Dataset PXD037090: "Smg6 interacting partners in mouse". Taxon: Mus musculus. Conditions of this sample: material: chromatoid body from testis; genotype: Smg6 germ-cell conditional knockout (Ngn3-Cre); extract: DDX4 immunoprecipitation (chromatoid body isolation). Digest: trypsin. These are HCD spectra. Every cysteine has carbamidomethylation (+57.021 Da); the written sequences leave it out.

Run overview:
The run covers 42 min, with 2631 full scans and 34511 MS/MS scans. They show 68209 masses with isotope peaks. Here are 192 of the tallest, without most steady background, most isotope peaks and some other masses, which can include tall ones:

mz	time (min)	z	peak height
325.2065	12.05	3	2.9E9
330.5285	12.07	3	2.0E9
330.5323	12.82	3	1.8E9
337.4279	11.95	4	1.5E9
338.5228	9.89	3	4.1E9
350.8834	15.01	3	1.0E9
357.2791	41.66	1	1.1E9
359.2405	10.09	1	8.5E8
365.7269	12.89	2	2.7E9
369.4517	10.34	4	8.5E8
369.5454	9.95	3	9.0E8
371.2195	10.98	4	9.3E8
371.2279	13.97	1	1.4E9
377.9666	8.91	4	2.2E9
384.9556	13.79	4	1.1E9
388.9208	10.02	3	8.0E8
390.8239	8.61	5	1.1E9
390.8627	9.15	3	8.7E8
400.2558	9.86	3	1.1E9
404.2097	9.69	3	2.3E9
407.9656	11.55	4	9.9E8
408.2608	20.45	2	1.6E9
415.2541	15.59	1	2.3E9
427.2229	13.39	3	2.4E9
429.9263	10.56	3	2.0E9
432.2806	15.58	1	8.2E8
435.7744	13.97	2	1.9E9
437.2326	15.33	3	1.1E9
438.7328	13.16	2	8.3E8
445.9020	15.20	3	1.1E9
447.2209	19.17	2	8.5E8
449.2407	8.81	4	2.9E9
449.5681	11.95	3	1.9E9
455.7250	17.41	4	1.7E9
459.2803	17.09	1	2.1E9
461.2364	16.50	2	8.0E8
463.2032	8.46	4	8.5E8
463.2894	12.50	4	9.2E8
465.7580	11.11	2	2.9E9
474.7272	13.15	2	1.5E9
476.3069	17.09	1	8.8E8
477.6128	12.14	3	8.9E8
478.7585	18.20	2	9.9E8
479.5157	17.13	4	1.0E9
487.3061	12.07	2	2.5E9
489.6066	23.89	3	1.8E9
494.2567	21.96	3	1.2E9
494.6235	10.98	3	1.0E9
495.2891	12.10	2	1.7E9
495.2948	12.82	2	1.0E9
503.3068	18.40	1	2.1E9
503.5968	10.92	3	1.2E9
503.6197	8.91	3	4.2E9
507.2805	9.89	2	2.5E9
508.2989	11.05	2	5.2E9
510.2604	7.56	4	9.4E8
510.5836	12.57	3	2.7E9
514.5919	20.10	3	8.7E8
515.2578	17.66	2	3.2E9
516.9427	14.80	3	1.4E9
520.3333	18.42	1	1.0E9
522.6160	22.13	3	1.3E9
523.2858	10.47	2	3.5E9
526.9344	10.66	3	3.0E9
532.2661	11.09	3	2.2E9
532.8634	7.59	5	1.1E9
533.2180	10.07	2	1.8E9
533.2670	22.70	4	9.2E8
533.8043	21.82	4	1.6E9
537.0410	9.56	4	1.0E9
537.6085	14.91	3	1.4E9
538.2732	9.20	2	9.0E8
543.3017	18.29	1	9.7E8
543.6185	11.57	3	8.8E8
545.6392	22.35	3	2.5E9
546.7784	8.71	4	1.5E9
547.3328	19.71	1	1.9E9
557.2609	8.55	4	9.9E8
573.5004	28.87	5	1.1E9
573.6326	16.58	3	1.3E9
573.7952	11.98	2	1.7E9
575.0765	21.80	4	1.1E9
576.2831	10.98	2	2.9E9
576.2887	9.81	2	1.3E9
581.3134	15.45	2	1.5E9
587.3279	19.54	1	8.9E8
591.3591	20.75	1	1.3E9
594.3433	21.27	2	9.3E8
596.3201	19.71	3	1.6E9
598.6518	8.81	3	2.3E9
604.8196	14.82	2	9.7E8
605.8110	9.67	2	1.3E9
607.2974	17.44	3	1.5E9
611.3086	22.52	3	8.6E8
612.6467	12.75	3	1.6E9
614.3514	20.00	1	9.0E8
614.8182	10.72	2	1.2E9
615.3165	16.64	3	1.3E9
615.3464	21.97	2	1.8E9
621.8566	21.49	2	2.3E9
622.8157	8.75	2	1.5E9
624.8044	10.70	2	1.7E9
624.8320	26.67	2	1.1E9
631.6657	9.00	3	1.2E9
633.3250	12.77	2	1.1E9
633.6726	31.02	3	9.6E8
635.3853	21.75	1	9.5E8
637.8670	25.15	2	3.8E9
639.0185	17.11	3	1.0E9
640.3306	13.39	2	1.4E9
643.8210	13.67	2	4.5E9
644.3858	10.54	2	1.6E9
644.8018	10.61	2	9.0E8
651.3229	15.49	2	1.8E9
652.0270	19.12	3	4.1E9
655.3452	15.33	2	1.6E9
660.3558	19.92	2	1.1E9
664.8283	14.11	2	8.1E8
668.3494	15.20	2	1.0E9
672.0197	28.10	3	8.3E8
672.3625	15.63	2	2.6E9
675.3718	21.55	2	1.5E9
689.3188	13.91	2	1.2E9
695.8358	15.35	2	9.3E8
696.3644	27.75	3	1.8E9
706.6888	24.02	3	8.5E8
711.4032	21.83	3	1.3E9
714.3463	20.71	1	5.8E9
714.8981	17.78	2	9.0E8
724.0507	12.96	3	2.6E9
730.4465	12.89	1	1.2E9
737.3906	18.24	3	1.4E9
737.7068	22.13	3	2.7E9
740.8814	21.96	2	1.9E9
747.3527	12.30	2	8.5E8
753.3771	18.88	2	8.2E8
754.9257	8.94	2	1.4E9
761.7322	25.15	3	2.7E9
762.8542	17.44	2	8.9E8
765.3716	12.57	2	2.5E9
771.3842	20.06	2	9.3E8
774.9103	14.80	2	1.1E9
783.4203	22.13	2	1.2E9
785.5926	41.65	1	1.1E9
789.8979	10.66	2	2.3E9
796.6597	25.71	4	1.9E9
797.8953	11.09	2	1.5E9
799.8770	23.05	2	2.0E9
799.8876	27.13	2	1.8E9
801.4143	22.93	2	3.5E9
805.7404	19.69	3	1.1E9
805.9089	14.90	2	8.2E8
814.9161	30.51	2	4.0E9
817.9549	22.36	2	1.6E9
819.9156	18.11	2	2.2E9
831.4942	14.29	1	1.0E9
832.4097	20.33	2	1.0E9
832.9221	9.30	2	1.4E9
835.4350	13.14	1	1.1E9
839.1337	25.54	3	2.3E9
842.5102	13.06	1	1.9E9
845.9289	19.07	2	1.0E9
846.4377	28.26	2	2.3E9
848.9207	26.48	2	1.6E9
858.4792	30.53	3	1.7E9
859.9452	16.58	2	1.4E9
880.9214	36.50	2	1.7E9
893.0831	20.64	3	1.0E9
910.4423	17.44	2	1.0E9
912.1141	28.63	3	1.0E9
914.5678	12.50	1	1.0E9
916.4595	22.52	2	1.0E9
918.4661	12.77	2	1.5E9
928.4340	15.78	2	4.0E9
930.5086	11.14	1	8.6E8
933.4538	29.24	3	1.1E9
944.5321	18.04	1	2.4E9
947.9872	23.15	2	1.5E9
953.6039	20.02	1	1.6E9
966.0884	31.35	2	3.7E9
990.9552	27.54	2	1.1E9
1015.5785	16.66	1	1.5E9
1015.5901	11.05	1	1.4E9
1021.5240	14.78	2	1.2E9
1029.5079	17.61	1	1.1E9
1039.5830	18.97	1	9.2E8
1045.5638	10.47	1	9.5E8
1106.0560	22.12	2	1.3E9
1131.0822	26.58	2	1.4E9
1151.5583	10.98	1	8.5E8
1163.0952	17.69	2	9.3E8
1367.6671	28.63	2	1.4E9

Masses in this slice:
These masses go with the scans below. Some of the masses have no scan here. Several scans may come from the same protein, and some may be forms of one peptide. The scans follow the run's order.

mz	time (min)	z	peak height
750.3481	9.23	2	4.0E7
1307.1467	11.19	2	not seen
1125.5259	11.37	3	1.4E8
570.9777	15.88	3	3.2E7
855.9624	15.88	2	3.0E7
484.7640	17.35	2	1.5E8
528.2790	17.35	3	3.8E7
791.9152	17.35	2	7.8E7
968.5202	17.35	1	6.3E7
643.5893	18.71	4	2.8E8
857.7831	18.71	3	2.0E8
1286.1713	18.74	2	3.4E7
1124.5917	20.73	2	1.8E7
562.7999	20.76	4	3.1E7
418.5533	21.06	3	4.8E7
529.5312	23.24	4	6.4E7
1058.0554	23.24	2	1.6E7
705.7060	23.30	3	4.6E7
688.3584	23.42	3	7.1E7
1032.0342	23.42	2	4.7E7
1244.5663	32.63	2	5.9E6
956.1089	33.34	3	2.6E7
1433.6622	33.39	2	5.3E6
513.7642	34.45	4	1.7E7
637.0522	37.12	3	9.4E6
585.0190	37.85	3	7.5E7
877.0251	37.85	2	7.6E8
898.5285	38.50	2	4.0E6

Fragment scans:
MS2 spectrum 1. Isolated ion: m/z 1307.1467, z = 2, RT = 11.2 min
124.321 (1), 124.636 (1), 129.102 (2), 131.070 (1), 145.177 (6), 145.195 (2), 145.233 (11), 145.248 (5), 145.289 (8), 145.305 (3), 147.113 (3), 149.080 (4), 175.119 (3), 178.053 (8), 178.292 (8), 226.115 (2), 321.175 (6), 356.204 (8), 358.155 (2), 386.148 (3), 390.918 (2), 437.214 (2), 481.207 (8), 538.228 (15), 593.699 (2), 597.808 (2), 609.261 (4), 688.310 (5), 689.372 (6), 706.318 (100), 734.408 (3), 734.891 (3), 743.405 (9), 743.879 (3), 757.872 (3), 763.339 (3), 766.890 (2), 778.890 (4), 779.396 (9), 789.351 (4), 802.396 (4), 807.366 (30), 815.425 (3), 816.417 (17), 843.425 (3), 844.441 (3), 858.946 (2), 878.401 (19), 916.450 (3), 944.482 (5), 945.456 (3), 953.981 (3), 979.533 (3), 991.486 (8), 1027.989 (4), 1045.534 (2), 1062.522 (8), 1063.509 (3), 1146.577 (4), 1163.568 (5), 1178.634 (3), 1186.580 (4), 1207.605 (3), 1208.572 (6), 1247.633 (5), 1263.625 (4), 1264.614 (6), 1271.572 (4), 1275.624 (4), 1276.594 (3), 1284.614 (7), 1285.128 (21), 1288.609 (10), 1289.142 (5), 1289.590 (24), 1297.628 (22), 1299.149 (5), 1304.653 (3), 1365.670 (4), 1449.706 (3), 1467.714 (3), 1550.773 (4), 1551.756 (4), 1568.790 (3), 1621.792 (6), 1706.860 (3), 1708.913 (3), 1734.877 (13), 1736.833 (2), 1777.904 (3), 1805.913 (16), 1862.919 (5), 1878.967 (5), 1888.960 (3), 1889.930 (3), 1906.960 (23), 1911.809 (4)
Ion assignments: y1 = 147.113; y3 = 321.175; y4 = 481.207; y5 = 538.228; y6 = 609.261; y7 = 706.318; y8 = 807.366; y9 = 878.401; y10 = 991.486; y11 = 1062.522; y12 = 1163.568; y13 = 1264.614; y14 = 1365.670; b3 = 356.204; b8 = 843.425; b9 = 944.482; b10 = 1045.534; b11 = 1146.577; b12 = 1247.633; b14 = 1449.706; b15 = 1550.773; b16 = 1621.792; b17 = 1734.877; b18 = 1805.913; b19 = 1906.960; b19²⁺ = 953.981; y1-H2O = 129.102; y7-H2O = 688.310; y8-H2O = 789.351; y21-H2O²⁺ = 1027.989; b15-H2O²⁺ = 766.890; b16-H2O²⁺ = 802.396; b17-H2O²⁺ = 858.946; b19-H2O = 1888.960; b19-NH3 = 1889.930; a19 = 1878.967; precursor-H2O²⁺ = 1297.628; int. PAGC = 386.148
Proposed peptide: AQRPSTTTTTTTTTTALATPAGCSSK as its M+1 isotope
Certainty: very strong
Source protein: Nucleoporin NUP188 (Nup188, Q6ZQH8)

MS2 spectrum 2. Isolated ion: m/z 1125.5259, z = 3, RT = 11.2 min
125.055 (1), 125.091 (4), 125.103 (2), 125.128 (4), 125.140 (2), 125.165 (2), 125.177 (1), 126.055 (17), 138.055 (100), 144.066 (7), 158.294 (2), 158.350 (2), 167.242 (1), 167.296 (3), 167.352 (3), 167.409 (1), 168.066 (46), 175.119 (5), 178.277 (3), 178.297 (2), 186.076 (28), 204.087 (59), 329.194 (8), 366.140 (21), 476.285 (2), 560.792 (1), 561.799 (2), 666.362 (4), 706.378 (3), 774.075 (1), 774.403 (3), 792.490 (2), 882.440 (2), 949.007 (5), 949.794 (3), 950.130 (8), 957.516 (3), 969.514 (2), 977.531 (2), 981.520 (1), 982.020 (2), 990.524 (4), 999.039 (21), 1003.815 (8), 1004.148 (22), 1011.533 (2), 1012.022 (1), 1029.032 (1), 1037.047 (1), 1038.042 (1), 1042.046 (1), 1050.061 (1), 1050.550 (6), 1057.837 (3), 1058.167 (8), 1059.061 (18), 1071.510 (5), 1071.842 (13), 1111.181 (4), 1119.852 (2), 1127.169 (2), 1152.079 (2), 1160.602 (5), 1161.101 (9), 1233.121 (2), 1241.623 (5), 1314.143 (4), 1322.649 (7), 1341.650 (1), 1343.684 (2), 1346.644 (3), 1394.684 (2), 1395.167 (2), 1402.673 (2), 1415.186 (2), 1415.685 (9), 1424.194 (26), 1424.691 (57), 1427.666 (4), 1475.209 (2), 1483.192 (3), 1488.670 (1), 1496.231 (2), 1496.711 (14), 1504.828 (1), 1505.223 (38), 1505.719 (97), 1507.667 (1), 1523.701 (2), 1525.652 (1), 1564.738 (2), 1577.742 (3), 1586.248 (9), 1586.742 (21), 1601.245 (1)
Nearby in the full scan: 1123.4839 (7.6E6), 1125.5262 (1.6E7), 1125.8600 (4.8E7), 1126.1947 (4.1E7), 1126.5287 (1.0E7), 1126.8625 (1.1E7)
Ion assignments: none made
Proposed peptide: unknown

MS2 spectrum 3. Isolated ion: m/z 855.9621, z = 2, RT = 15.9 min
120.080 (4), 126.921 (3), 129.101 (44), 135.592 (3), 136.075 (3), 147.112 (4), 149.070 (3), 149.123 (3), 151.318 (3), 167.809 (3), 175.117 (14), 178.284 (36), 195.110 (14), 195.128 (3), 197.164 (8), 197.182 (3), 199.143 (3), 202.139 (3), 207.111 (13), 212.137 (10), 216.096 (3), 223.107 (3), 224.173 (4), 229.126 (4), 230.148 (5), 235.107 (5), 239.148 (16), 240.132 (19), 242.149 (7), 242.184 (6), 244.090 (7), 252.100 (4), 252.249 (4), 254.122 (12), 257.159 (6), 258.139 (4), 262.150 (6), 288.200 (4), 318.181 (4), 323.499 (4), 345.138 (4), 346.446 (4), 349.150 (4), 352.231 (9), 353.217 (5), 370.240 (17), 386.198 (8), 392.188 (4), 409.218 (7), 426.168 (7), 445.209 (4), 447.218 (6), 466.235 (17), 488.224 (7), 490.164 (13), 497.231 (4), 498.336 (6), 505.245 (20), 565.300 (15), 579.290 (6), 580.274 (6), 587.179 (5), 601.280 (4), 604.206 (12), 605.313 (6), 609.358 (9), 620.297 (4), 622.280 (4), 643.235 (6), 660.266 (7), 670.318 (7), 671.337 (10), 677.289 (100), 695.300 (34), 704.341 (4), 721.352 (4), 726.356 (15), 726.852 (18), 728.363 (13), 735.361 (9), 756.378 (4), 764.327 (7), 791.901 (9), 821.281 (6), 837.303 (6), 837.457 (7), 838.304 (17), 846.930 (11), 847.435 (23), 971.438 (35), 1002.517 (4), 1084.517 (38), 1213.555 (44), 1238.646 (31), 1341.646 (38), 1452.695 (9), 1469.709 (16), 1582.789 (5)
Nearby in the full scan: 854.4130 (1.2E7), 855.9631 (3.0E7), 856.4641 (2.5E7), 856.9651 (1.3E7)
Ion assignments: y1 = 175.117; y2 = 262.150; y3 = 409.218; y4 = 466.235; y5 = 565.300; y6 = 728.363; y8 = 971.438; y9 = 1084.517; y10 = 1213.555; y11 = 1341.646; y11²⁺ = 671.337; y12 = 1469.709; y12²⁺ = 735.361; y13 = 1582.789; y13²⁺ = 791.901; b2 = 242.184; b3 = 370.240; b4 = 498.336; y3-NH3 = 392.188; y12-NH3 = 1452.695; y12-H2O²⁺ = 726.356; y12-NH3²⁺ = 726.852; b2-H2O = 224.173; b3-H2O = 352.231; b3-NH3 = 353.217; b5-H2O = 609.358; b7-H2O = 837.457; precursor-NH3²⁺ = 847.435; int. QKE = 386.198; Imm-F = 120.080; Imm-Y = 136.075
Proposed peptide: KIQKEIDQYVGFSR
Certainty: very strong
Source protein: Steroid 17-alpha-hydroxylase/17,20 lyase (Cyp17a1, P27786)

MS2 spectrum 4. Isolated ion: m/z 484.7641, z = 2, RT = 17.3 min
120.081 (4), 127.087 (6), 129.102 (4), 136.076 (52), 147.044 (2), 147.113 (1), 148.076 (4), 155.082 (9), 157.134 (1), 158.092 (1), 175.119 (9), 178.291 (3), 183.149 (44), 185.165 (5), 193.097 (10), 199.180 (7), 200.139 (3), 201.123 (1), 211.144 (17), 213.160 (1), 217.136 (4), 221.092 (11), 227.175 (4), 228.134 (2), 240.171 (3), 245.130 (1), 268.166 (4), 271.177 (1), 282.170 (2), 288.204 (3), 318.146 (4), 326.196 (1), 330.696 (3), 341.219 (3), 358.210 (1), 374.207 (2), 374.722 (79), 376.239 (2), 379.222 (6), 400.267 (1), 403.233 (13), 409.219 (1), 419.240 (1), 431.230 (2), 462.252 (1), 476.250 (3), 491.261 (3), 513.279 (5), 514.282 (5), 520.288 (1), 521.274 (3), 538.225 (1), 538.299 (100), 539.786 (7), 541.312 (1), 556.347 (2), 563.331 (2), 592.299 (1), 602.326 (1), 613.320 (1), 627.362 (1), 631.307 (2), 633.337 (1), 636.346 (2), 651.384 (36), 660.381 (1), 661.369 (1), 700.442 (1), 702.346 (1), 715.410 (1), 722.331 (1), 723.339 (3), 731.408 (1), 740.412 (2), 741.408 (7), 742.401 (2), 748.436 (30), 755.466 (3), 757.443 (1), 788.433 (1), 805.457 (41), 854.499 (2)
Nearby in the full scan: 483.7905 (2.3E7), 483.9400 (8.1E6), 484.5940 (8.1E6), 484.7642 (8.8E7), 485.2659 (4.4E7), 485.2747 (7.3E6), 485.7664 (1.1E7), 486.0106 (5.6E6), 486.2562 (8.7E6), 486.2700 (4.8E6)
Ion assignments: y1 = 175.119; y2 = 288.204; y4 = 538.299; y5 = 651.384; y5²⁺ = 326.196; y6 = 748.436; y6²⁺ = 374.722; y7 = 805.457; y7²⁺ = 403.233; b2 = 221.092; b3 = 318.146; b4 = 431.230; y1-NH3 = 158.092; y2-NH3 = 271.177; y3-NH3 = 358.210; y4-H2O = 520.288; y4-NH3 = 521.274; y6-NH3 = 731.408; y7-NH3 = 788.433; a2 = 193.097; precursor-NH3²⁺ = 476.250; int. GP-CO = 127.087; int. GP = 155.082; int. PI-CO = 183.149; int. SL = 201.123; int. PI = 211.144; int. GPI = 268.166; int. PIY = 374.207; Imm-Y = 136.076
Proposed peptide: YGPIYSLR
Certainty: very strong
Source protein: Steroid 17-alpha-hydroxylase/17,20 lyase (Cyp17a1, P27786)

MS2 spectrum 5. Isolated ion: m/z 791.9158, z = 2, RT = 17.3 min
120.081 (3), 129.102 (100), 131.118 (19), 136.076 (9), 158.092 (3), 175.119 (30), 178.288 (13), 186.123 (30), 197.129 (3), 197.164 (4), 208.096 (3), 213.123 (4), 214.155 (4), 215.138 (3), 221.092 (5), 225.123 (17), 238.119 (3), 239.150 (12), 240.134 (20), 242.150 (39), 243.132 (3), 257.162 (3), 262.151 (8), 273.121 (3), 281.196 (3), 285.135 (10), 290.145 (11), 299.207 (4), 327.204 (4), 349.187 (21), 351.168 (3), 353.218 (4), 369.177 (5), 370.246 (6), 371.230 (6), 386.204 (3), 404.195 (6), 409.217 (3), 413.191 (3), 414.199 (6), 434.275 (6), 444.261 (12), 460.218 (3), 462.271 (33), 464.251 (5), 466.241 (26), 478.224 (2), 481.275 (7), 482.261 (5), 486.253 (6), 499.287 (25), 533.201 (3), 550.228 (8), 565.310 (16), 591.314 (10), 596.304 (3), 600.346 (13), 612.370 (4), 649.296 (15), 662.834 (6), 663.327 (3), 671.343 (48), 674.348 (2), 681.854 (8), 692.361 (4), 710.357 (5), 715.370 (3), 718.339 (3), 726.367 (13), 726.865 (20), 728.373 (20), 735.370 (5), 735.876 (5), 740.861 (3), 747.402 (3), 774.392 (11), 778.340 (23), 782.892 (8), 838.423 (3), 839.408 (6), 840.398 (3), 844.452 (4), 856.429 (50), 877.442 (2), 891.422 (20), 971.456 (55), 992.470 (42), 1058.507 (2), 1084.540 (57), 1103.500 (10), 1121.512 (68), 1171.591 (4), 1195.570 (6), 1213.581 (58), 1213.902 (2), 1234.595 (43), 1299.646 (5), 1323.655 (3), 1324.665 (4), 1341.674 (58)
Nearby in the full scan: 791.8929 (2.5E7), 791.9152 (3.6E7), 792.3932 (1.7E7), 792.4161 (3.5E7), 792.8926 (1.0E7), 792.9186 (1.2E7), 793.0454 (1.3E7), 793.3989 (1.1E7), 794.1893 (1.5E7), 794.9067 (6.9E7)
Relative to scan 3, the neutral mass is about 128.09 Da lighter. The peaks in common include scan 3's y5, y6, y8, y9, y10, y11, y11²⁺ and y12²⁺. Shifted by that mass: that scan's b3 to 242.150 (b2 here), b4 to 370.246 (b3 here).
Ion assignments: y1 = 175.119; y2 = 262.151; y3 = 409.217; y4 = 466.241; y5 = 565.310; y6 = 728.373; y7 = 856.429; y8 = 971.456; y9 = 1084.540; y10 = 1213.581; y11 = 1341.674; y11²⁺ = 671.343; y12²⁺ = 735.370; b2 = 242.150; b3 = 370.246; b4 = 499.287; b5 = 612.370; y1-NH3 = 158.092; y6-H2O = 710.357; y7-NH3 = 839.408; y10-H2O = 1195.570; y11-H2O = 1323.655; y11-NH3 = 1324.665; y11-NH3²⁺ = 662.834; y12-H2O²⁺ = 726.367; y12-NH3²⁺ = 726.865; b2-NH3 = 225.123; b3-NH3 = 353.218; b4-H2O = 481.275; b4-NH3 = 482.261; b7-NH3 = 838.423; a2 = 214.155; int. EI-CO = 215.138; int. EI = 243.132; int. QK = 257.162; int. KEI = 371.230; int. QKE = 386.204; int. KEID = 486.253; Imm-F = 120.081; Imm-Y = 136.076; y12²⁺ 13C = 735.876
Proposed peptide: IQKEIDQYVGFSR
Certainty: very strong
Source protein: Steroid 17-alpha-hydroxylase/17,20 lyase (Cyp17a1, P27786)

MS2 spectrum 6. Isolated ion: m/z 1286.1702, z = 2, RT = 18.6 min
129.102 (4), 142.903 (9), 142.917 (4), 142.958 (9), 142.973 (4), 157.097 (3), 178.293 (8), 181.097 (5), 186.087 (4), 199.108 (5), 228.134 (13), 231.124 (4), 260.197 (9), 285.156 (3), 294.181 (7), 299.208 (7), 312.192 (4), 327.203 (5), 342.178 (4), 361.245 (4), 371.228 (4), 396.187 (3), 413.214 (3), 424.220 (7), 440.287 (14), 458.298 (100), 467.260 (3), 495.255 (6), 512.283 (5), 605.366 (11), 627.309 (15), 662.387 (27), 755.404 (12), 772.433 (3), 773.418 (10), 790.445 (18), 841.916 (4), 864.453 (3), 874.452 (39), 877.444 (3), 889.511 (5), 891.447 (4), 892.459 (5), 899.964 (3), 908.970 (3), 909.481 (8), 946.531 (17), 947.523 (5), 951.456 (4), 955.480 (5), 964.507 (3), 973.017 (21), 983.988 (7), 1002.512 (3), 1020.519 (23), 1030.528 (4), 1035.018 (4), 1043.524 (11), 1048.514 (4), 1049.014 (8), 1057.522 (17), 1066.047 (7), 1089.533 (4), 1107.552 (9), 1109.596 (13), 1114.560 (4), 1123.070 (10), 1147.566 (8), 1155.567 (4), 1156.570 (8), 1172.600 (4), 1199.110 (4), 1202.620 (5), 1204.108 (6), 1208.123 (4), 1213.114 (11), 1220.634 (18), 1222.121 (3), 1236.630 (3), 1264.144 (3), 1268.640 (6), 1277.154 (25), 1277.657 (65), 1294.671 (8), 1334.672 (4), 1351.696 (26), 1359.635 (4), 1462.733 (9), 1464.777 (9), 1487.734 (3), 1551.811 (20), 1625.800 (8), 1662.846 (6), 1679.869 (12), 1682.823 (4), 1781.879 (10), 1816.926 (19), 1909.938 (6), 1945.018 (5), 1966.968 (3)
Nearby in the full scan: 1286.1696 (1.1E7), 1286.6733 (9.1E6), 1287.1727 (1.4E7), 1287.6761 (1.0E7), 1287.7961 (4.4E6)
Ion assignments: y2 = 260.197; y3 = 361.245; y4 = 458.298; y5 = 605.366; y6 = 662.387; y7 = 790.445; y8 = 889.511; y9 = 946.531; y10 = 1109.596; y12 = 1294.671; y13 = 1351.696; y14 = 1464.777; y15 = 1551.811; y16 = 1679.869; y17 = 1816.926; y17²⁺ = 908.970; y18 = 1945.018; y18²⁺ = 973.017; y19²⁺ = 1030.528; y20²⁺ = 1066.047; y21²⁺ = 1123.070; y22²⁺ = 1172.600; y23²⁺ = 1208.123; y24²⁺ = 1236.630; b2 = 157.097; b3 = 228.134; b4 = 327.203; b6 = 512.283; b7 = 627.309; b8 = 755.404; b9 = 892.459; b10 = 1020.519; b11 = 1107.552; b12 = 1220.634; b13 = 1277.657; b14 = 1334.672; b15 = 1462.733; b16 = 1625.800; b17 = 1682.823; b17²⁺ = 841.916; b18 = 1781.879; b18²⁺ = 891.447; b19 = 1909.938; b19²⁺ = 955.480; b20 = 1966.968; b20²⁺ = 983.988; b21²⁺ = 1057.522; b23²⁺ = 1156.570; b24²⁺ = 1213.114; y4-H2O = 440.287; y7-H2O = 772.433; y7-NH3 = 773.418; y16-NH3 = 1662.846; y17-H2O²⁺ = 899.964; y18-NH3²⁺ = 964.507; y21-NH3²⁺ = 1114.560; y23-H2O²⁺ = 1199.110; b5-NH3 = 424.220; b6-NH3 = 495.255; b9-H2O = 874.452; b10-H2O = 1002.512; b11-H2O = 1089.533; b12-H2O = 1202.620; b21-H2O²⁺ = 1048.514; b21-NH3²⁺ = 1049.014; b23-H2O²⁺ = 1147.566; b24-H2O²⁺ = 1204.108; a2 = 129.102; a4 = 299.208; precursor-H2O²⁺ = 1277.154; int. PT-H2O = 181.097; int. NA = 186.087; int. PT = 199.108; int. AVN = 285.156; int. PTI-H2O = 294.181; int. PTI = 312.192; int. GAVN = 342.178
Proposed peptide: VGAVNADKHQSLGGQYGVQGFPTIK
Certainty: very strong
Source protein: Protein disulfide-isomerase A6 (Pdia6, Q922R8)

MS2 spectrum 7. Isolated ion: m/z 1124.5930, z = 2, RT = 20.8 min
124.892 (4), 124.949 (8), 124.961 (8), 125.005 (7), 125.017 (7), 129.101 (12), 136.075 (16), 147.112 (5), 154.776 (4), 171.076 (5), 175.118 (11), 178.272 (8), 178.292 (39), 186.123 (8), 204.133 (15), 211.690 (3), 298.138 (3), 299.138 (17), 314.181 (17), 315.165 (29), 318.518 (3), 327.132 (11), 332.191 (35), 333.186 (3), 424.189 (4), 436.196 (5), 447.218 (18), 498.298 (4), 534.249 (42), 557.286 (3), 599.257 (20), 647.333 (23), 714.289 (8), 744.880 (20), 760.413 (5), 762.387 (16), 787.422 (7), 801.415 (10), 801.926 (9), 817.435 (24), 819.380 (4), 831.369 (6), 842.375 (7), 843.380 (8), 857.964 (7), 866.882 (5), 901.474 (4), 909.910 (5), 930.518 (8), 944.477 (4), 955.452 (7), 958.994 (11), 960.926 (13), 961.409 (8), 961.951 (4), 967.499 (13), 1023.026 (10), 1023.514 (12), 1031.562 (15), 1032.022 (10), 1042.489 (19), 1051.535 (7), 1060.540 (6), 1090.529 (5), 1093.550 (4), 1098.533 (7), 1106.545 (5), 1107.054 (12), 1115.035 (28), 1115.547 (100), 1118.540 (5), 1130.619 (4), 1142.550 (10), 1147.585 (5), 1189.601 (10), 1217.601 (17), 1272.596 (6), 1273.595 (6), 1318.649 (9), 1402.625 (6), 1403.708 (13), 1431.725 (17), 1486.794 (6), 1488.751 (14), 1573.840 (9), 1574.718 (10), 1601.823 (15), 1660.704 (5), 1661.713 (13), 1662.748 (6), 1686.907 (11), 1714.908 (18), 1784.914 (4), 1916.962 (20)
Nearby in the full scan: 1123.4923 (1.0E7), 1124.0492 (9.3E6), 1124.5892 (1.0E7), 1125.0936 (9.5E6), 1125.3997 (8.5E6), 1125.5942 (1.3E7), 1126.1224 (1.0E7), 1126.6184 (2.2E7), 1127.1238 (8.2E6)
Ion assignments: y1 = 147.112; y2 = 204.133; y3 = 332.191; y4 = 447.218; y5 = 534.249; y6 = 647.333; y7 = 760.413; y8 = 817.435; y9 = 930.518; y10 = 1031.562; y11 = 1130.619; y14 = 1486.794; y18²⁺ = 967.499; y19²⁺ = 1032.022; b2 = 186.123; b3 = 315.165; b7 = 762.387; b10 = 1118.540; b11 = 1217.601; b12 = 1318.649; b13 = 1431.725; b14 = 1488.751; b14²⁺ = 744.880; b15 = 1601.823; b15²⁺ = 801.415; b16 = 1714.908; b16²⁺ = 857.964; b17²⁺ = 901.474; b18 = 1916.962; b18²⁺ = 958.994; b19²⁺ = 1023.026; b20²⁺ = 1051.535; y1-H2O = 129.101; y3-H2O = 314.181; y19-NH3²⁺ = 1023.514; b3-NH3 = 298.138; b17-NH3 = 1784.914; a11 = 1189.601; a15 = 1573.840
Proposed peptide: GKEFSGRPQMVTLGLLSDQGK
Certainty: very strong
Source protein: Steroid 17-alpha-hydroxylase/17,20 lyase (Cyp17a1, P27786)
Probable second peptide in the scan: YYTSASGDEMVSLKDYCTR/2 at m/z 1123.49, with y1 = 175.118; b2 = 327.132; y3 = 436.196; y4 = 599.257; y6 = 842.375; y8 = 1042.489; y10 = 1272.596

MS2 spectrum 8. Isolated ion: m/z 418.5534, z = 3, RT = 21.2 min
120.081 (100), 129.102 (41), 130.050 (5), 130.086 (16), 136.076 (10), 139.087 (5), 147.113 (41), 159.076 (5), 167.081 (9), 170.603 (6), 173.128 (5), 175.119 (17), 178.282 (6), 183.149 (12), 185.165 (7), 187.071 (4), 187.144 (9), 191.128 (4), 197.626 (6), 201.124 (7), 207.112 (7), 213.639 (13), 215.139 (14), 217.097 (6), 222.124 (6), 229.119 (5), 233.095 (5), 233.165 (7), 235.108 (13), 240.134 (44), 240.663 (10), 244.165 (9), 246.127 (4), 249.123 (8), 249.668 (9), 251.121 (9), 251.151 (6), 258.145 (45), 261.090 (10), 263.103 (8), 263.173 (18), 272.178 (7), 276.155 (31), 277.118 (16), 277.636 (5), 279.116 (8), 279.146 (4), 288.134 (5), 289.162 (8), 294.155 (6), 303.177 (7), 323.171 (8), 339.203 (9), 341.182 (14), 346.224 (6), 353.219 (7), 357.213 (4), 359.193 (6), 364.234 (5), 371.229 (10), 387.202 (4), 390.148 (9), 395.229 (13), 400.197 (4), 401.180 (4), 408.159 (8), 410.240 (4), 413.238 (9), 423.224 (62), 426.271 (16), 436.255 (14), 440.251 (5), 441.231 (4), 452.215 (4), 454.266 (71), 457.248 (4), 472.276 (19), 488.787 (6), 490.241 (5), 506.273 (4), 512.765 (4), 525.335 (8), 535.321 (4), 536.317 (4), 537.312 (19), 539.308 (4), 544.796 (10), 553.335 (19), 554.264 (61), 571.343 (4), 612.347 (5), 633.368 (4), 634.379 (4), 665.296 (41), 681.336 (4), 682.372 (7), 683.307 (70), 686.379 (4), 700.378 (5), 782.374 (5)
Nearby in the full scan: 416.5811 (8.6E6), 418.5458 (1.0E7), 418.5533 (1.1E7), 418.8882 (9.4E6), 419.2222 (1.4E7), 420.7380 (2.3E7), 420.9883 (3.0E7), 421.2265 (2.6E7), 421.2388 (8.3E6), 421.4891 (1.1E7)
Ion assignments: y1 = 147.113; y2 = 276.155; y3 = 423.224; y4 = 554.264; y4²⁺ = 277.636; y5 = 683.307; y6 = 782.374; b2 = 258.145; b3 = 359.193; b4 = 472.276; b5 = 571.343; y1-H2O = 129.102; y1-NH3 = 130.086; y5-H2O = 665.296; y8-NH3²⁺ = 490.241; b2-H2O = 240.134; b3-H2O = 341.182; b4-H2O = 454.266; b5-H2O = 553.335; b6-H2O = 682.372; int. TL-CO = 187.144; int. VE-CO = 201.124; int. TL = 215.139; int. VE = 229.119; int. EM-CO = 233.095; int. FE-CO = 249.123; int. MF-CO = 251.121; int. EM = 261.090; int. FE = 277.118; int. MF = 279.116; int. EMF-H2O = 390.148; int. EMF = 408.159; Imm-F = 120.081
Proposed peptide: EKTLVEMFEK
Certainty: very strong
Source protein: Steroid 17-alpha-hydroxylase/17,20 lyase (Cyp17a1, P27786)

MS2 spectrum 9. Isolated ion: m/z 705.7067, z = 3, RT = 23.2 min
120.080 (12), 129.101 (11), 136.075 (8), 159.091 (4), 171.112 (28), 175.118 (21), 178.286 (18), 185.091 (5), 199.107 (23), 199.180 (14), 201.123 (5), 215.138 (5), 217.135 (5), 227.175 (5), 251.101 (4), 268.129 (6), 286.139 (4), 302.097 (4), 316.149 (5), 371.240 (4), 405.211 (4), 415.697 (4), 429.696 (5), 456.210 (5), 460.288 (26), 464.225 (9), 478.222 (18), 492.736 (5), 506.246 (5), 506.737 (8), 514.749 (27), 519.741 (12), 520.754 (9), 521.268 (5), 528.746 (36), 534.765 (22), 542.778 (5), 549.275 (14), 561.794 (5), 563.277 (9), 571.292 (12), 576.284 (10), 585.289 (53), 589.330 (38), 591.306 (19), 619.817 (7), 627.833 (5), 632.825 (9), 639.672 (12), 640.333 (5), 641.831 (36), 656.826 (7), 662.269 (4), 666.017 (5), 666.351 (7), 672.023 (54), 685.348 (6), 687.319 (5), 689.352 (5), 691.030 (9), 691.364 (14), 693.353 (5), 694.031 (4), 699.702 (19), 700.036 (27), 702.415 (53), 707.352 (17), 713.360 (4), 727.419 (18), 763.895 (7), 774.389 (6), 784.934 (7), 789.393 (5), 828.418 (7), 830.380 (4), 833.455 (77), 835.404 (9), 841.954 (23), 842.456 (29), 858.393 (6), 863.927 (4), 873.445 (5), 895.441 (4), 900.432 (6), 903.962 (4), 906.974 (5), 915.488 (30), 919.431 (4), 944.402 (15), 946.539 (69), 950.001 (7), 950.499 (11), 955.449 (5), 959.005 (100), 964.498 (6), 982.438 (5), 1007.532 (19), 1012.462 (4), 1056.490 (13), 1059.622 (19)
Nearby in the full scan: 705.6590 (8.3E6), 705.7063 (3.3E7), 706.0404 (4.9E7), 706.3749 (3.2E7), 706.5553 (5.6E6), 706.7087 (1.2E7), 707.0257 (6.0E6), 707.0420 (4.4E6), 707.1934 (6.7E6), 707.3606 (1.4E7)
Ion assignments: y1 = 175.118; y4 = 460.288; y5 = 589.330; y6 = 702.415; y7 = 833.455; y8 = 946.539; y9 = 1059.622; y12²⁺ = 727.419; y13²⁺ = 784.934; y14²⁺ = 841.954; y15²⁺ = 915.488; y16²⁺ = 959.005; y16³⁺ = 639.672; y17²⁺ = 1007.532; y17³⁺ = 672.023; b2 = 199.107; b3 = 286.139; b8 = 919.431; b9 = 1056.490; b9²⁺ = 528.746; b10²⁺ = 585.289; b11²⁺ = 641.831; b12²⁺ = 707.352; b13²⁺ = 763.895; b14²⁺ = 828.418; b15²⁺ = 863.927; y3-H2O = 371.240; y15-NH3²⁺ = 906.974; y16-H2O²⁺ = 950.001; y16-NH3²⁺ = 950.499; b3-H2O = 268.129; b9-H2O²⁺ = 519.741; b10-H2O²⁺ = 576.284; b11-H2O²⁺ = 632.825; a2 = 171.112; precursor-H2O³⁺ = 699.702; precursor-NH3³⁺ = 700.036; int. PS = 185.091; int. LL-CO = 199.180; int. TI = 215.138; int. LL = 227.175; Imm-F = 120.080; y14²⁺ 13C = 842.456
Proposed peptide: TPSFNDRTHLLMLEATIR
Certainty: very strong
Source protein: Steroid 17-alpha-hydroxylase/17,20 lyase (Cyp17a1, P27786)

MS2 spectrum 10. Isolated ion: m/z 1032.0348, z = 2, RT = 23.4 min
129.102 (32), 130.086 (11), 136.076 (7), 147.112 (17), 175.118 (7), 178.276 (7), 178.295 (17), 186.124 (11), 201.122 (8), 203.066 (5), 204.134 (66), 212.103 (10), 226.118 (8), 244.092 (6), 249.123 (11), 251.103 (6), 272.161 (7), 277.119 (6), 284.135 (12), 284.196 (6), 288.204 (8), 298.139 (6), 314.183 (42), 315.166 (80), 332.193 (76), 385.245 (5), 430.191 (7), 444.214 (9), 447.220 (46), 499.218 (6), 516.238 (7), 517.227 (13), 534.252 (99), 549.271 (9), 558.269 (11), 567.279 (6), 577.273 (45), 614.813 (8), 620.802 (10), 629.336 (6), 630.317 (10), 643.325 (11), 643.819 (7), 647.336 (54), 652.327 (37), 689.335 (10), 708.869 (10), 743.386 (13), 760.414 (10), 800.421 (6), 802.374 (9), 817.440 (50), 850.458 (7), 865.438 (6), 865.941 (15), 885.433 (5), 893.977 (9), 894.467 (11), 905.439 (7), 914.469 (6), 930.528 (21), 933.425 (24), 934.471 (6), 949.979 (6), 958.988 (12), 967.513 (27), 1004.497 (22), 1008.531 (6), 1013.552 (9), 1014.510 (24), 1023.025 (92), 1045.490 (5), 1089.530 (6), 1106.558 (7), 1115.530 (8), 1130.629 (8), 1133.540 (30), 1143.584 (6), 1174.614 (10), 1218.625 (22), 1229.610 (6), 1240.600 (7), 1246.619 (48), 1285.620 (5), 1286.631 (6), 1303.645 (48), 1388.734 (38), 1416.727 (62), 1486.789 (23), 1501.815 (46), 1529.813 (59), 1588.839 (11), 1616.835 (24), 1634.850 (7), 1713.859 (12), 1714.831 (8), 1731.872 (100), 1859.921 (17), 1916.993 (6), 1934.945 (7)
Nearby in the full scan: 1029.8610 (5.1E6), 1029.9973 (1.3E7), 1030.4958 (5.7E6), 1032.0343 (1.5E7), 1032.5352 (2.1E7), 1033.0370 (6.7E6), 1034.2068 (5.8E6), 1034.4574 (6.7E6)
Against scan 7, this peptide measures about 185.12 Da lighter. Recurring here: scan 7's y5, y6, y7, y8, y9, y11, y14 and y18²⁺. Shifted by that mass: scan 7's b7 to 577.273 (b5 here), b10 to 933.425 (b8 here), b12 to 1133.540 (b10 here), b13 to 1246.619 (b11 here), b14 to 1303.645 (b12 here).
Ion assignments: y1 = 147.112; y2 = 204.134; y3 = 332.193; y4 = 447.220; y5 = 534.252; y6 = 647.336; y7 = 760.414; y8 = 817.440; y9 = 930.528; y11 = 1130.629; y14 = 1486.789; y16²⁺ = 850.458; y17²⁺ = 893.977; y18²⁺ = 967.513; b2 = 277.119; b5 = 577.273; b7 = 802.374; b8 = 933.425; b10 = 1133.540; b10²⁺ = 567.279; b11 = 1246.619; b12 = 1303.645; b12²⁺ = 652.327; b13 = 1416.727; b13²⁺ = 708.869; b14 = 1529.813; b15 = 1616.835; b16 = 1731.872; b17 = 1859.921; b18²⁺ = 958.988; y1-H2O = 129.102; y1-NH3 = 130.086; y2-H2O = 186.124; y3-H2O = 314.183; y3-NH3 = 315.166; y4-NH3 = 430.191; y5-H2O = 516.238; y5-NH3 = 517.227; y7-NH3 = 743.386; y8-NH3 = 800.421; y10-H2O = 1013.552; y18-NH3 = 1916.993; b10-H2O = 1115.530; b10-H2O²⁺ = 558.269; b11-NH3 = 1229.610; b11-H2O²⁺ = 614.813; b12-H2O = 1285.620; b12-NH3 = 1286.631; b12-H2O²⁺ = 643.325; b12-NH3²⁺ = 643.819; b16-H2O = 1713.859; b16-NH3 = 1714.831; b18-H2O²⁺ = 949.979; a2 = 249.123; a11 = 1218.625; a13 = 1388.734; a14 = 1501.815; precursor-H2O²⁺ = 1023.025; int. VT = 201.122; int. SD = 203.066; int. PQ = 226.118; int. DQ = 244.092; int. TLG = 272.161; int. LGL = 284.196; int. TLGL = 385.245
Proposed peptide: EFSGRPQMVTLGLLSDQGK
Certainty: very strong
Source protein: Steroid 17-alpha-hydroxylase/17,20 lyase (Cyp17a1, P27786)

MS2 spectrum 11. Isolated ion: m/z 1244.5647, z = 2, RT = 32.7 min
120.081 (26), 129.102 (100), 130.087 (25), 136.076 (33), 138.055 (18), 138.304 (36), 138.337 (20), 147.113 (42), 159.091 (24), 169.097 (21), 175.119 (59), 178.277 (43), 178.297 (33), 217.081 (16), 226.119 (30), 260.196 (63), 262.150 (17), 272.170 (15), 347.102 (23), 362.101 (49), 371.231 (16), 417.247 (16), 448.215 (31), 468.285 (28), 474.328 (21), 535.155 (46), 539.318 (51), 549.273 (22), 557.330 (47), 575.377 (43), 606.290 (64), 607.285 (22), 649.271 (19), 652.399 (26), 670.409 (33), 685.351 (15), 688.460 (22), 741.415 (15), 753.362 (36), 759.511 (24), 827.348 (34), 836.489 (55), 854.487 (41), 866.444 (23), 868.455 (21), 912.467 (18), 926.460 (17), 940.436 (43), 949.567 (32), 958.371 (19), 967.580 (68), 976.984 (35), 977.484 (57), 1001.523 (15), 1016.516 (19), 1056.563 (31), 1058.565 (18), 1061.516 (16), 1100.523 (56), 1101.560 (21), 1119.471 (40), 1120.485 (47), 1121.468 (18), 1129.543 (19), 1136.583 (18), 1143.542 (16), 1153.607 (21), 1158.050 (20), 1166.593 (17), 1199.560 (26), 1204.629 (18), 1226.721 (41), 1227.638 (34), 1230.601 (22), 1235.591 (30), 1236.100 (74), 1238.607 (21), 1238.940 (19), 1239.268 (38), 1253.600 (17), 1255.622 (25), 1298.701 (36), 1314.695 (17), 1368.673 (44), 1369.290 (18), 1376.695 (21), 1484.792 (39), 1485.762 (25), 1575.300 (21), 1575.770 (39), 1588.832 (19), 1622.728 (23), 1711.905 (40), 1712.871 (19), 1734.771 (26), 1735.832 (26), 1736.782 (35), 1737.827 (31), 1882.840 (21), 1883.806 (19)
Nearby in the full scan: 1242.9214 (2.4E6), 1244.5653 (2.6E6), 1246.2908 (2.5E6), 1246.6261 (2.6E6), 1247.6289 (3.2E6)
Ion assignments: y1 = 175.119; y2 = 262.150; y4 = 448.215; y7 = 827.348; y8 = 940.436; y10 = 1166.593; y15-H2O = 1737.827; Imm-Y = 136.076
Proposed peptide: MICQEANSLCDLILTYDGESR
Certainty: strong
Source protein: Steroid 17-alpha-hydroxylase/17,20 lyase (Cyp17a1, P27786)

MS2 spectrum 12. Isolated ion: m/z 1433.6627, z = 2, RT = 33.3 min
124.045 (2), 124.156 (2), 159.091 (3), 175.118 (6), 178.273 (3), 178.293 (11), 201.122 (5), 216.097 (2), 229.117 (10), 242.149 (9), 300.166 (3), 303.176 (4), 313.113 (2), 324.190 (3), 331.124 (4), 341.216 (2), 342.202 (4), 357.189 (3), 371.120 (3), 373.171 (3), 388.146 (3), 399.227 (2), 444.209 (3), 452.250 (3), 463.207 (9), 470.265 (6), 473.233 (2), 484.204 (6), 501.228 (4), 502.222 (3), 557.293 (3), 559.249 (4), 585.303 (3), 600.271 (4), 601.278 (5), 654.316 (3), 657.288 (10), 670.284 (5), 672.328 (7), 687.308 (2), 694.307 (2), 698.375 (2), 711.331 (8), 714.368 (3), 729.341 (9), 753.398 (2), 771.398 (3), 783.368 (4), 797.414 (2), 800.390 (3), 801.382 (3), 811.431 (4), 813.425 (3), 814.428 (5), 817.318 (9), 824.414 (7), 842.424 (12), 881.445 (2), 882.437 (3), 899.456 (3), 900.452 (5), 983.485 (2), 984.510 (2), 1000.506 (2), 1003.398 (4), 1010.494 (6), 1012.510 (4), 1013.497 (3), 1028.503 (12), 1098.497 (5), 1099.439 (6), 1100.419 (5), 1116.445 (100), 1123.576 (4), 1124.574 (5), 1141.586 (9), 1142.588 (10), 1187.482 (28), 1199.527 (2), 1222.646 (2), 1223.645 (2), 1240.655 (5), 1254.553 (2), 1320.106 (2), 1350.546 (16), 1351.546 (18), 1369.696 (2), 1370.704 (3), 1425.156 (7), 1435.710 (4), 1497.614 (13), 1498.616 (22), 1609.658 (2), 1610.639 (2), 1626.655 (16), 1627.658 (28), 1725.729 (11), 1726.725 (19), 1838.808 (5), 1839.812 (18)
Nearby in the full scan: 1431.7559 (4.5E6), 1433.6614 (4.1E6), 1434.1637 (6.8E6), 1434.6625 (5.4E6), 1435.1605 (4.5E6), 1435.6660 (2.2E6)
Ion assignments: y1 = 175.118; y2 = 303.176; y3 = 463.207; y4 = 600.271; y5 = 657.288; y6 = 817.318; y7 = 1003.398; y8 = 1116.445; y9 = 1187.482; y10 = 1350.546; y11 = 1497.614; y12 = 1626.655; y13 = 1725.729; y14 = 1838.808; b2 = 229.117; b3 = 342.202; b4 = 470.265; b5 = 557.293; b7 = 729.341; b8 = 842.424; b9 = 1028.503; b10 = 1141.586; b11 = 1240.655; b12 = 1369.696; y20-NH3²⁺ = 1254.553; b3-H2O = 324.190; b4-H2O = 452.250; b7-H2O = 711.331; b8-H2O = 824.414; b9-H2O = 1010.494; b10-H2O = 1123.576; b11-H2O = 1222.646; a2 = 201.122; a8 = 814.428; a9 = 1000.506; int. QS = 216.097; int. IQ = 242.149; int. QSD-H2O = 313.113; int. QSD = 331.124; int. VIQ = 341.216; int. GLW = 357.189; int. SDGL = 373.171; int. QSDG = 388.146; int. IQSD = 444.209; Imm-W = 159.091; b10-H2O 13C = 1124.574; b10 13C = 1142.588; b11-H2O 13C = 1223.645; y10 13C = 1351.546; b12 13C = 1370.704; y11 13C = 1498.616; y12 13C = 1627.658; y13 13C = 1726.725
Proposed peptide: EVIQSDGLWLVEFYAP[+15.9949]WCGHCQR
Certainty: strong
Next best: EVIQSDGLWLVEFYAPW[+15.9949]CGHCQR (very weak)
Source protein: Protein disulfide-isomerase A6 (Pdia6, Q922R8)

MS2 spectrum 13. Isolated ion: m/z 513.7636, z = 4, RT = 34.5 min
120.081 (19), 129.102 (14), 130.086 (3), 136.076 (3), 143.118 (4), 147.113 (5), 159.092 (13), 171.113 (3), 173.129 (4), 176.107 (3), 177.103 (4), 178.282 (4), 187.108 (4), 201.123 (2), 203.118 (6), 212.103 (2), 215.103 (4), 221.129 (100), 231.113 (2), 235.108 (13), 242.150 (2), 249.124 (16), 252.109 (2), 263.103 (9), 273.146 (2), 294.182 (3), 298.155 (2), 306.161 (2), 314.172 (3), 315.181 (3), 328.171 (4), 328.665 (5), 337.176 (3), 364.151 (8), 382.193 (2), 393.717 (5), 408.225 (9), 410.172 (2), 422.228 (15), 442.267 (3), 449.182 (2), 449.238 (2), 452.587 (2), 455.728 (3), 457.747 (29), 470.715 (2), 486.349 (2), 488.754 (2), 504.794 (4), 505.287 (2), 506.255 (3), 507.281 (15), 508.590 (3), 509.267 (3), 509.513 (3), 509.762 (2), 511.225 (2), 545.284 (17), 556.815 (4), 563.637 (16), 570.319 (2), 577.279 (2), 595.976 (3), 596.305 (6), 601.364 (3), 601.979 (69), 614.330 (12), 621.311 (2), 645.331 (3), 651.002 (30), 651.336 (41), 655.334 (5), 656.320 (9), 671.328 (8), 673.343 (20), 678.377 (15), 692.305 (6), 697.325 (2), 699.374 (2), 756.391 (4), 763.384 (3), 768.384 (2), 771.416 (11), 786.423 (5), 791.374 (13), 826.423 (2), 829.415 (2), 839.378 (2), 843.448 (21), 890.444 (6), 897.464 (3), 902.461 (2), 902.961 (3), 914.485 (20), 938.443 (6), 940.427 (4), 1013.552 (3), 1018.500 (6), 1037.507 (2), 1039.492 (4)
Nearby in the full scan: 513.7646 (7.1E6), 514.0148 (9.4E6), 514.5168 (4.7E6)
Ion assignments: y1 = 147.113; y2 = 294.182; y3 = 408.225; y4 = 545.284; y4²⁺ = 273.146; y5 = 673.343; y5²⁺ = 337.176; y6 = 786.423; y6²⁺ = 393.717; y7 = 843.448; y7²⁺ = 422.228; y8 = 914.485; y8²⁺ = 457.747; y9 = 1013.552; y9²⁺ = 507.281; y10²⁺ = 556.815; y11²⁺ = 614.330; y12²⁺ = 678.377; y12³⁺ = 452.587; y13²⁺ = 771.416; y14³⁺ = 563.637; y15²⁺ = 902.461; y15³⁺ = 601.979; y16³⁺ = 651.002; b2 = 249.124; b3 = 364.151; b4 = 511.225; b7 = 940.427; b7²⁺ = 470.715; b8 = 1039.492; y1-H2O = 129.102; y1-NH3 = 130.086; y5-NH3 = 656.320; y5-NH3²⁺ = 328.665; y7-NH3 = 826.423; y8-NH3 = 897.464; y8-NH3²⁺ = 449.238; b2-H2O = 231.113; a2 = 221.129; precursor-H2O⁴⁺ = 509.267; precursor-NH3⁴⁺ = 509.513; int. VA-CO = 143.118; int. VA = 171.113; int. DV-CO = 187.108; int. DV = 215.103; int. FD-CO = 235.108; int. IQ = 242.150; int. HN = 252.109; int. FD = 263.103; int. DVV = 314.172; int. WK = 315.181; int. FDF = 410.172; int. KDVV = 442.267; int. DFW = 449.182; int. DFWK = 577.279; Imm-F = 120.081; Imm-W = 159.092; precursor-NH3⁴⁺ 13C = 509.762; y16³⁺ 13C = 651.336; y15²⁺ 13C = 902.961
Proposed peptide: TFDFWKDVVAGIQHNFK
Certainty: very strong
Source protein: 5'-nucleotidase domain-containing protein 1 (Nt5dc1, Q8C5P5)

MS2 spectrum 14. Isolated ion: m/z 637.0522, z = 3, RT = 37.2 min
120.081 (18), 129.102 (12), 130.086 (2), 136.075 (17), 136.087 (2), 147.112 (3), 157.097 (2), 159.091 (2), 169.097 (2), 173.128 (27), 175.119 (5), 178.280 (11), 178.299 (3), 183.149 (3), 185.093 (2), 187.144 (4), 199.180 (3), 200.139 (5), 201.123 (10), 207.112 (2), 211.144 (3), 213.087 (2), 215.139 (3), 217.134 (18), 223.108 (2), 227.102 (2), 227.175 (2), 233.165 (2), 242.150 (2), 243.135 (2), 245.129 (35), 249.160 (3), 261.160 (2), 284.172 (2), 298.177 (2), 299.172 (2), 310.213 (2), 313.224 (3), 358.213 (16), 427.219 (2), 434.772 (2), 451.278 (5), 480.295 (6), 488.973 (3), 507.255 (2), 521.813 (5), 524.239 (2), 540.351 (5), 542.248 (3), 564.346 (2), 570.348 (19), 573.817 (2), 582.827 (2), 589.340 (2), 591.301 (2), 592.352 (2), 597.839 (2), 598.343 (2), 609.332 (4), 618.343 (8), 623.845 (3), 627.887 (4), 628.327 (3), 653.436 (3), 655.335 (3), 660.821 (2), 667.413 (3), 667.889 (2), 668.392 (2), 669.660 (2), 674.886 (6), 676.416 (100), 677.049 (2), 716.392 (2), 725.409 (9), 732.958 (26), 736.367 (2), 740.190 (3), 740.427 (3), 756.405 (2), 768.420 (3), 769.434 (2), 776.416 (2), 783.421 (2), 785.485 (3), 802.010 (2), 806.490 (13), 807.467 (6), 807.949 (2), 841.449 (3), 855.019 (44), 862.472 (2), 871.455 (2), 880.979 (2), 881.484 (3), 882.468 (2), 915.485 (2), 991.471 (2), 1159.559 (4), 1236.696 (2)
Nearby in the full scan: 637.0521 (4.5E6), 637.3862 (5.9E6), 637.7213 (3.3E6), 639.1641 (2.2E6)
Ion assignments: y1 = 175.119; y6 = 785.485; y9²⁺ = 521.813; y11²⁺ = 627.887; y12²⁺ = 676.416; y13²⁺ = 732.958; y14²⁺ = 806.490; y15²⁺ = 855.019; y15³⁺ = 570.348; b2 = 201.123; b3 = 298.177; y12-H2O²⁺ = 667.413; a2 = 173.128; int. VG-CO = 129.102; int. VG = 157.097; int. LP-CO = 183.149; int. LP = 211.144; int. PF-CO = 217.134; int. FL-CO = 233.165; int. PF = 245.129; int. FL = 261.160; int. PLV = 310.213; int. LPF = 358.213; Imm-F = 120.081
Proposed peptide: SLPFLPLVGSLPFLPRR
Certainty: very strong
Source protein: Steroid 17-alpha-hydroxylase/17,20 lyase (Cyp17a1, P27786)

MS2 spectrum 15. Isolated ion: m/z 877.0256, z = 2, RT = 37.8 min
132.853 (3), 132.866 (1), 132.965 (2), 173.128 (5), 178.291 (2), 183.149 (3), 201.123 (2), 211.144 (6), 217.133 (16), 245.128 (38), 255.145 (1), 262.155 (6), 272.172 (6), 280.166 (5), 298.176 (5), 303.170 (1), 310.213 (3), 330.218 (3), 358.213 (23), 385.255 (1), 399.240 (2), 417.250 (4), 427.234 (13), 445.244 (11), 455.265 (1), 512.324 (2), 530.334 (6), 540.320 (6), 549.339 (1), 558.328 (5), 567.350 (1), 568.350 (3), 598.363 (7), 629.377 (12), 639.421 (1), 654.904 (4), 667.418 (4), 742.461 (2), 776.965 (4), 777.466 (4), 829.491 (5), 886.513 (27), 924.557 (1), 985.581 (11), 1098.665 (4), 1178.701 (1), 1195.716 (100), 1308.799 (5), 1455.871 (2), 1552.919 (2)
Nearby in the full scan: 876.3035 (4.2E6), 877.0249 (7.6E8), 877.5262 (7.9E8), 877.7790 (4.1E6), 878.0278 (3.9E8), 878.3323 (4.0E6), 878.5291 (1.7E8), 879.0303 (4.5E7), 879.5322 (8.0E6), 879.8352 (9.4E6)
Compared with scan 14, the neutral mass is about 156.10 Da lighter. Shared peaks include that scan's b2 and b3. Moved by the same mass, divided by the ion's charge: scan 14's y6 to 629.377 (y5 here), y12²⁺ to 598.363 (y11²⁺ here), y13²⁺ to 654.904 (y12²⁺ here), y15²⁺ to 776.965 (y14²⁺ here).
Ion assignments: y2 = 272.172; y3 = 385.255; y5 = 629.377; y6 = 742.461; y7 = 829.491; y8 = 886.513; y9 = 985.581; y10 = 1098.665; y11 = 1195.716; y11²⁺ = 598.363; y12 = 1308.799; y12²⁺ = 654.904; y13 = 1455.871; y14 = 1552.919; y14²⁺ = 776.965; b2 = 201.123; b3 = 298.176; b4 = 445.244; b5 = 558.328; b9 = 924.557; y2-NH3 = 255.145; y11-NH3 = 1178.701; b3-H2O = 280.166; b4-H2O = 427.234; b5-H2O = 540.320; a2 = 173.128; a4 = 417.250; a5 = 530.334; int. LP-CO = 183.149; int. LP = 211.144; int. PF-CO = 217.133; int. PF = 245.128; int. PLV = 310.213; int. LPF = 358.213; int. PFLP = 455.265; int. PLVGSL = 567.350; int. PFLPL = 568.350; int. PFLPLV = 667.418; y14²⁺ 13C = 777.466
Proposed peptide: SLPFLPLVGSLPFLPR
Certainty: very strong
Source protein: Steroid 17-alpha-hydroxylase/17,20 lyase (Cyp17a1, P27786)

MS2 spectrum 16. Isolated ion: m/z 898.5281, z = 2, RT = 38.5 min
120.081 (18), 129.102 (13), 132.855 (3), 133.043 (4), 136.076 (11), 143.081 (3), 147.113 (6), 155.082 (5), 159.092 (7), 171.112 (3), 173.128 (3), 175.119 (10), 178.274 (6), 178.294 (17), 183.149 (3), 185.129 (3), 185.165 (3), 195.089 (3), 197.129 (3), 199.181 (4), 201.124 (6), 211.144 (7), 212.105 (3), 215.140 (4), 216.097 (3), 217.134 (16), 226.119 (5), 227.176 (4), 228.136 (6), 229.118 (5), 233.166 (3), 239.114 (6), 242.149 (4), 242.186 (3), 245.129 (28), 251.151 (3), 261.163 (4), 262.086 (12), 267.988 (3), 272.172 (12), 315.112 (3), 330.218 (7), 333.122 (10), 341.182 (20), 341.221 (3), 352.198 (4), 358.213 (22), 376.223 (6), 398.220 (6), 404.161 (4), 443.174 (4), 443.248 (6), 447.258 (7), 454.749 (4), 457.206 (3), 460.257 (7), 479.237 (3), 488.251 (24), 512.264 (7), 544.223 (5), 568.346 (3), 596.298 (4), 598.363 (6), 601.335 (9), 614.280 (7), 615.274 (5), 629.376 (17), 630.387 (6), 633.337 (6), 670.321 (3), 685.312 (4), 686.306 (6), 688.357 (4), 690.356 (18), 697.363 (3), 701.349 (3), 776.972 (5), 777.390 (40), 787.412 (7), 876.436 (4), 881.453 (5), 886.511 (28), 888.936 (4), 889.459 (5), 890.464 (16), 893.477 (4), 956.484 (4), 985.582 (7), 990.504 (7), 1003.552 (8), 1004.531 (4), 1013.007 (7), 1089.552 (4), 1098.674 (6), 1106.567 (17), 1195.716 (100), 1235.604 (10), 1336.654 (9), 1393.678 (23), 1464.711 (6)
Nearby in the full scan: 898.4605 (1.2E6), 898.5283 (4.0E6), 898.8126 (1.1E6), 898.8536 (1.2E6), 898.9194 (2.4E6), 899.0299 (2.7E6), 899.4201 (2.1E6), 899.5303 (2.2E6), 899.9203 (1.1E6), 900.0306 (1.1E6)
Relative to scan 15, the neutral mass is about 43.00 Da heavier. Recurring here: scan 15's y2, y5, y8, y9, y10, y11, y11²⁺ and y14²⁺. Moved by the same mass: scan 15's b3 to 341.182, b4 to 488.251, b5 to 601.335.
Ion assignments: y1 = 175.119; y2 = 272.172; y5 = 629.376; y8 = 886.511; y9 = 985.582; y10 = 1098.674; y11 = 1195.716; y11²⁺ = 598.363; y14²⁺ = 776.972; b3 = 341.182; b4 = 488.251; b5 = 601.335; b2-H2O = 226.119; a4 = 460.257; int. LPF = 358.213; int. PFLPL = 568.346; Imm-F = 120.081
Proposed peptide: [+43.0058]-SLPFLPLVGSLPFLPR
Certainty: strong
Source protein: Steroid 17-alpha-hydroxylase/17,20 lyase (Cyp17a1, P27786)

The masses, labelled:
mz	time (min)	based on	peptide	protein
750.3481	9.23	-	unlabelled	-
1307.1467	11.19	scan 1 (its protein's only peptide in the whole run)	AQRPSTTTTTTTTTTALATPAGCSSK as its M+1 isotope	Nup188 (rests on one peptide)
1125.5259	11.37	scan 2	unlabelled	-
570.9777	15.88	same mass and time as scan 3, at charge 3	KIQKEIDQYVGFSR	Cyp17a1
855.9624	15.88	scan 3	KIQKEIDQYVGFSR	Cyp17a1
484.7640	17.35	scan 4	YGPIYSLR	Cyp17a1
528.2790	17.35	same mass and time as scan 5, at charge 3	IQKEIDQYVGFSR	Cyp17a1
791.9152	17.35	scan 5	IQKEIDQYVGFSR	Cyp17a1
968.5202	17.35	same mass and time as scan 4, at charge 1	YGPIYSLR	Cyp17a1
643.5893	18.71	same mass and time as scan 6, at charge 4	VGAVNADKHQSLGGQYGVQGFPTIK	Pdia6
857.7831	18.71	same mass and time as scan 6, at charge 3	VGAVNADKHQSLGGQYGVQGFPTIK	Pdia6
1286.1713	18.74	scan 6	VGAVNADKHQSLGGQYGVQGFPTIK	Pdia6
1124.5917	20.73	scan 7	GKEFSGRPQMVTLGLLSDQGK	Cyp17a1
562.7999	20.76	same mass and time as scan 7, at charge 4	GKEFSGRPQMVTLGLLSDQGK	Cyp17a1
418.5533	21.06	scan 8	EKTLVEMFEK	Cyp17a1
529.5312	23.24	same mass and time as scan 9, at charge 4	TPSFNDRTHLLMLEATIR	Cyp17a1
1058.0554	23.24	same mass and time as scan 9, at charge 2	TPSFNDRTHLLMLEATIR	Cyp17a1
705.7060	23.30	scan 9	TPSFNDRTHLLMLEATIR	Cyp17a1
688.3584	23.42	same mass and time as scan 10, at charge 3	EFSGRPQMVTLGLLSDQGK	Cyp17a1
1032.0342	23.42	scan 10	EFSGRPQMVTLGLLSDQGK	Cyp17a1
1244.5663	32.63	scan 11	MICQEANSLCDLILTYDGESR	Cyp17a1
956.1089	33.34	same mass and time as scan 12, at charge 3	EVIQSDGLWLVEFYAP[+15.9949]WCGHCQR (site uncertain)	Pdia6
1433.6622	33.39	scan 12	EVIQSDGLWLVEFYAP[+15.9949]WCGHCQR (site uncertain)	Pdia6
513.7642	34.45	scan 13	TFDFWKDVVAGIQHNFK	Nt5dc1
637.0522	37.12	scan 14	SLPFLPLVGSLPFLPRR	Cyp17a1
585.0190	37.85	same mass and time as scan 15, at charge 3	SLPFLPLVGSLPFLPR	Cyp17a1
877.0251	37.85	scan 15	SLPFLPLVGSLPFLPR	Cyp17a1
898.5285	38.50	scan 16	[+43.0058]-SLPFLPLVGSLPFLPR	Cyp17a1

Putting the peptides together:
- Scans 3, 4, 5, 7, 8, 9, 10, 11, 14, 15 and 16: 10 peptides of Steroid 17-alpha-hydroxylase/17,20 lyase (Cyp17a1, P27786). These scans cover residues 30-46, 60-67, 90-110, 144-164, 239-248 and 326-357 of its 507 residues.
- Scans 6 and 12: 2 peptides of Protein disulfide-isomerase A6 (Pdia6, Q922R8). These scans cover residues 38-60 and 78-102 of its 440 residues.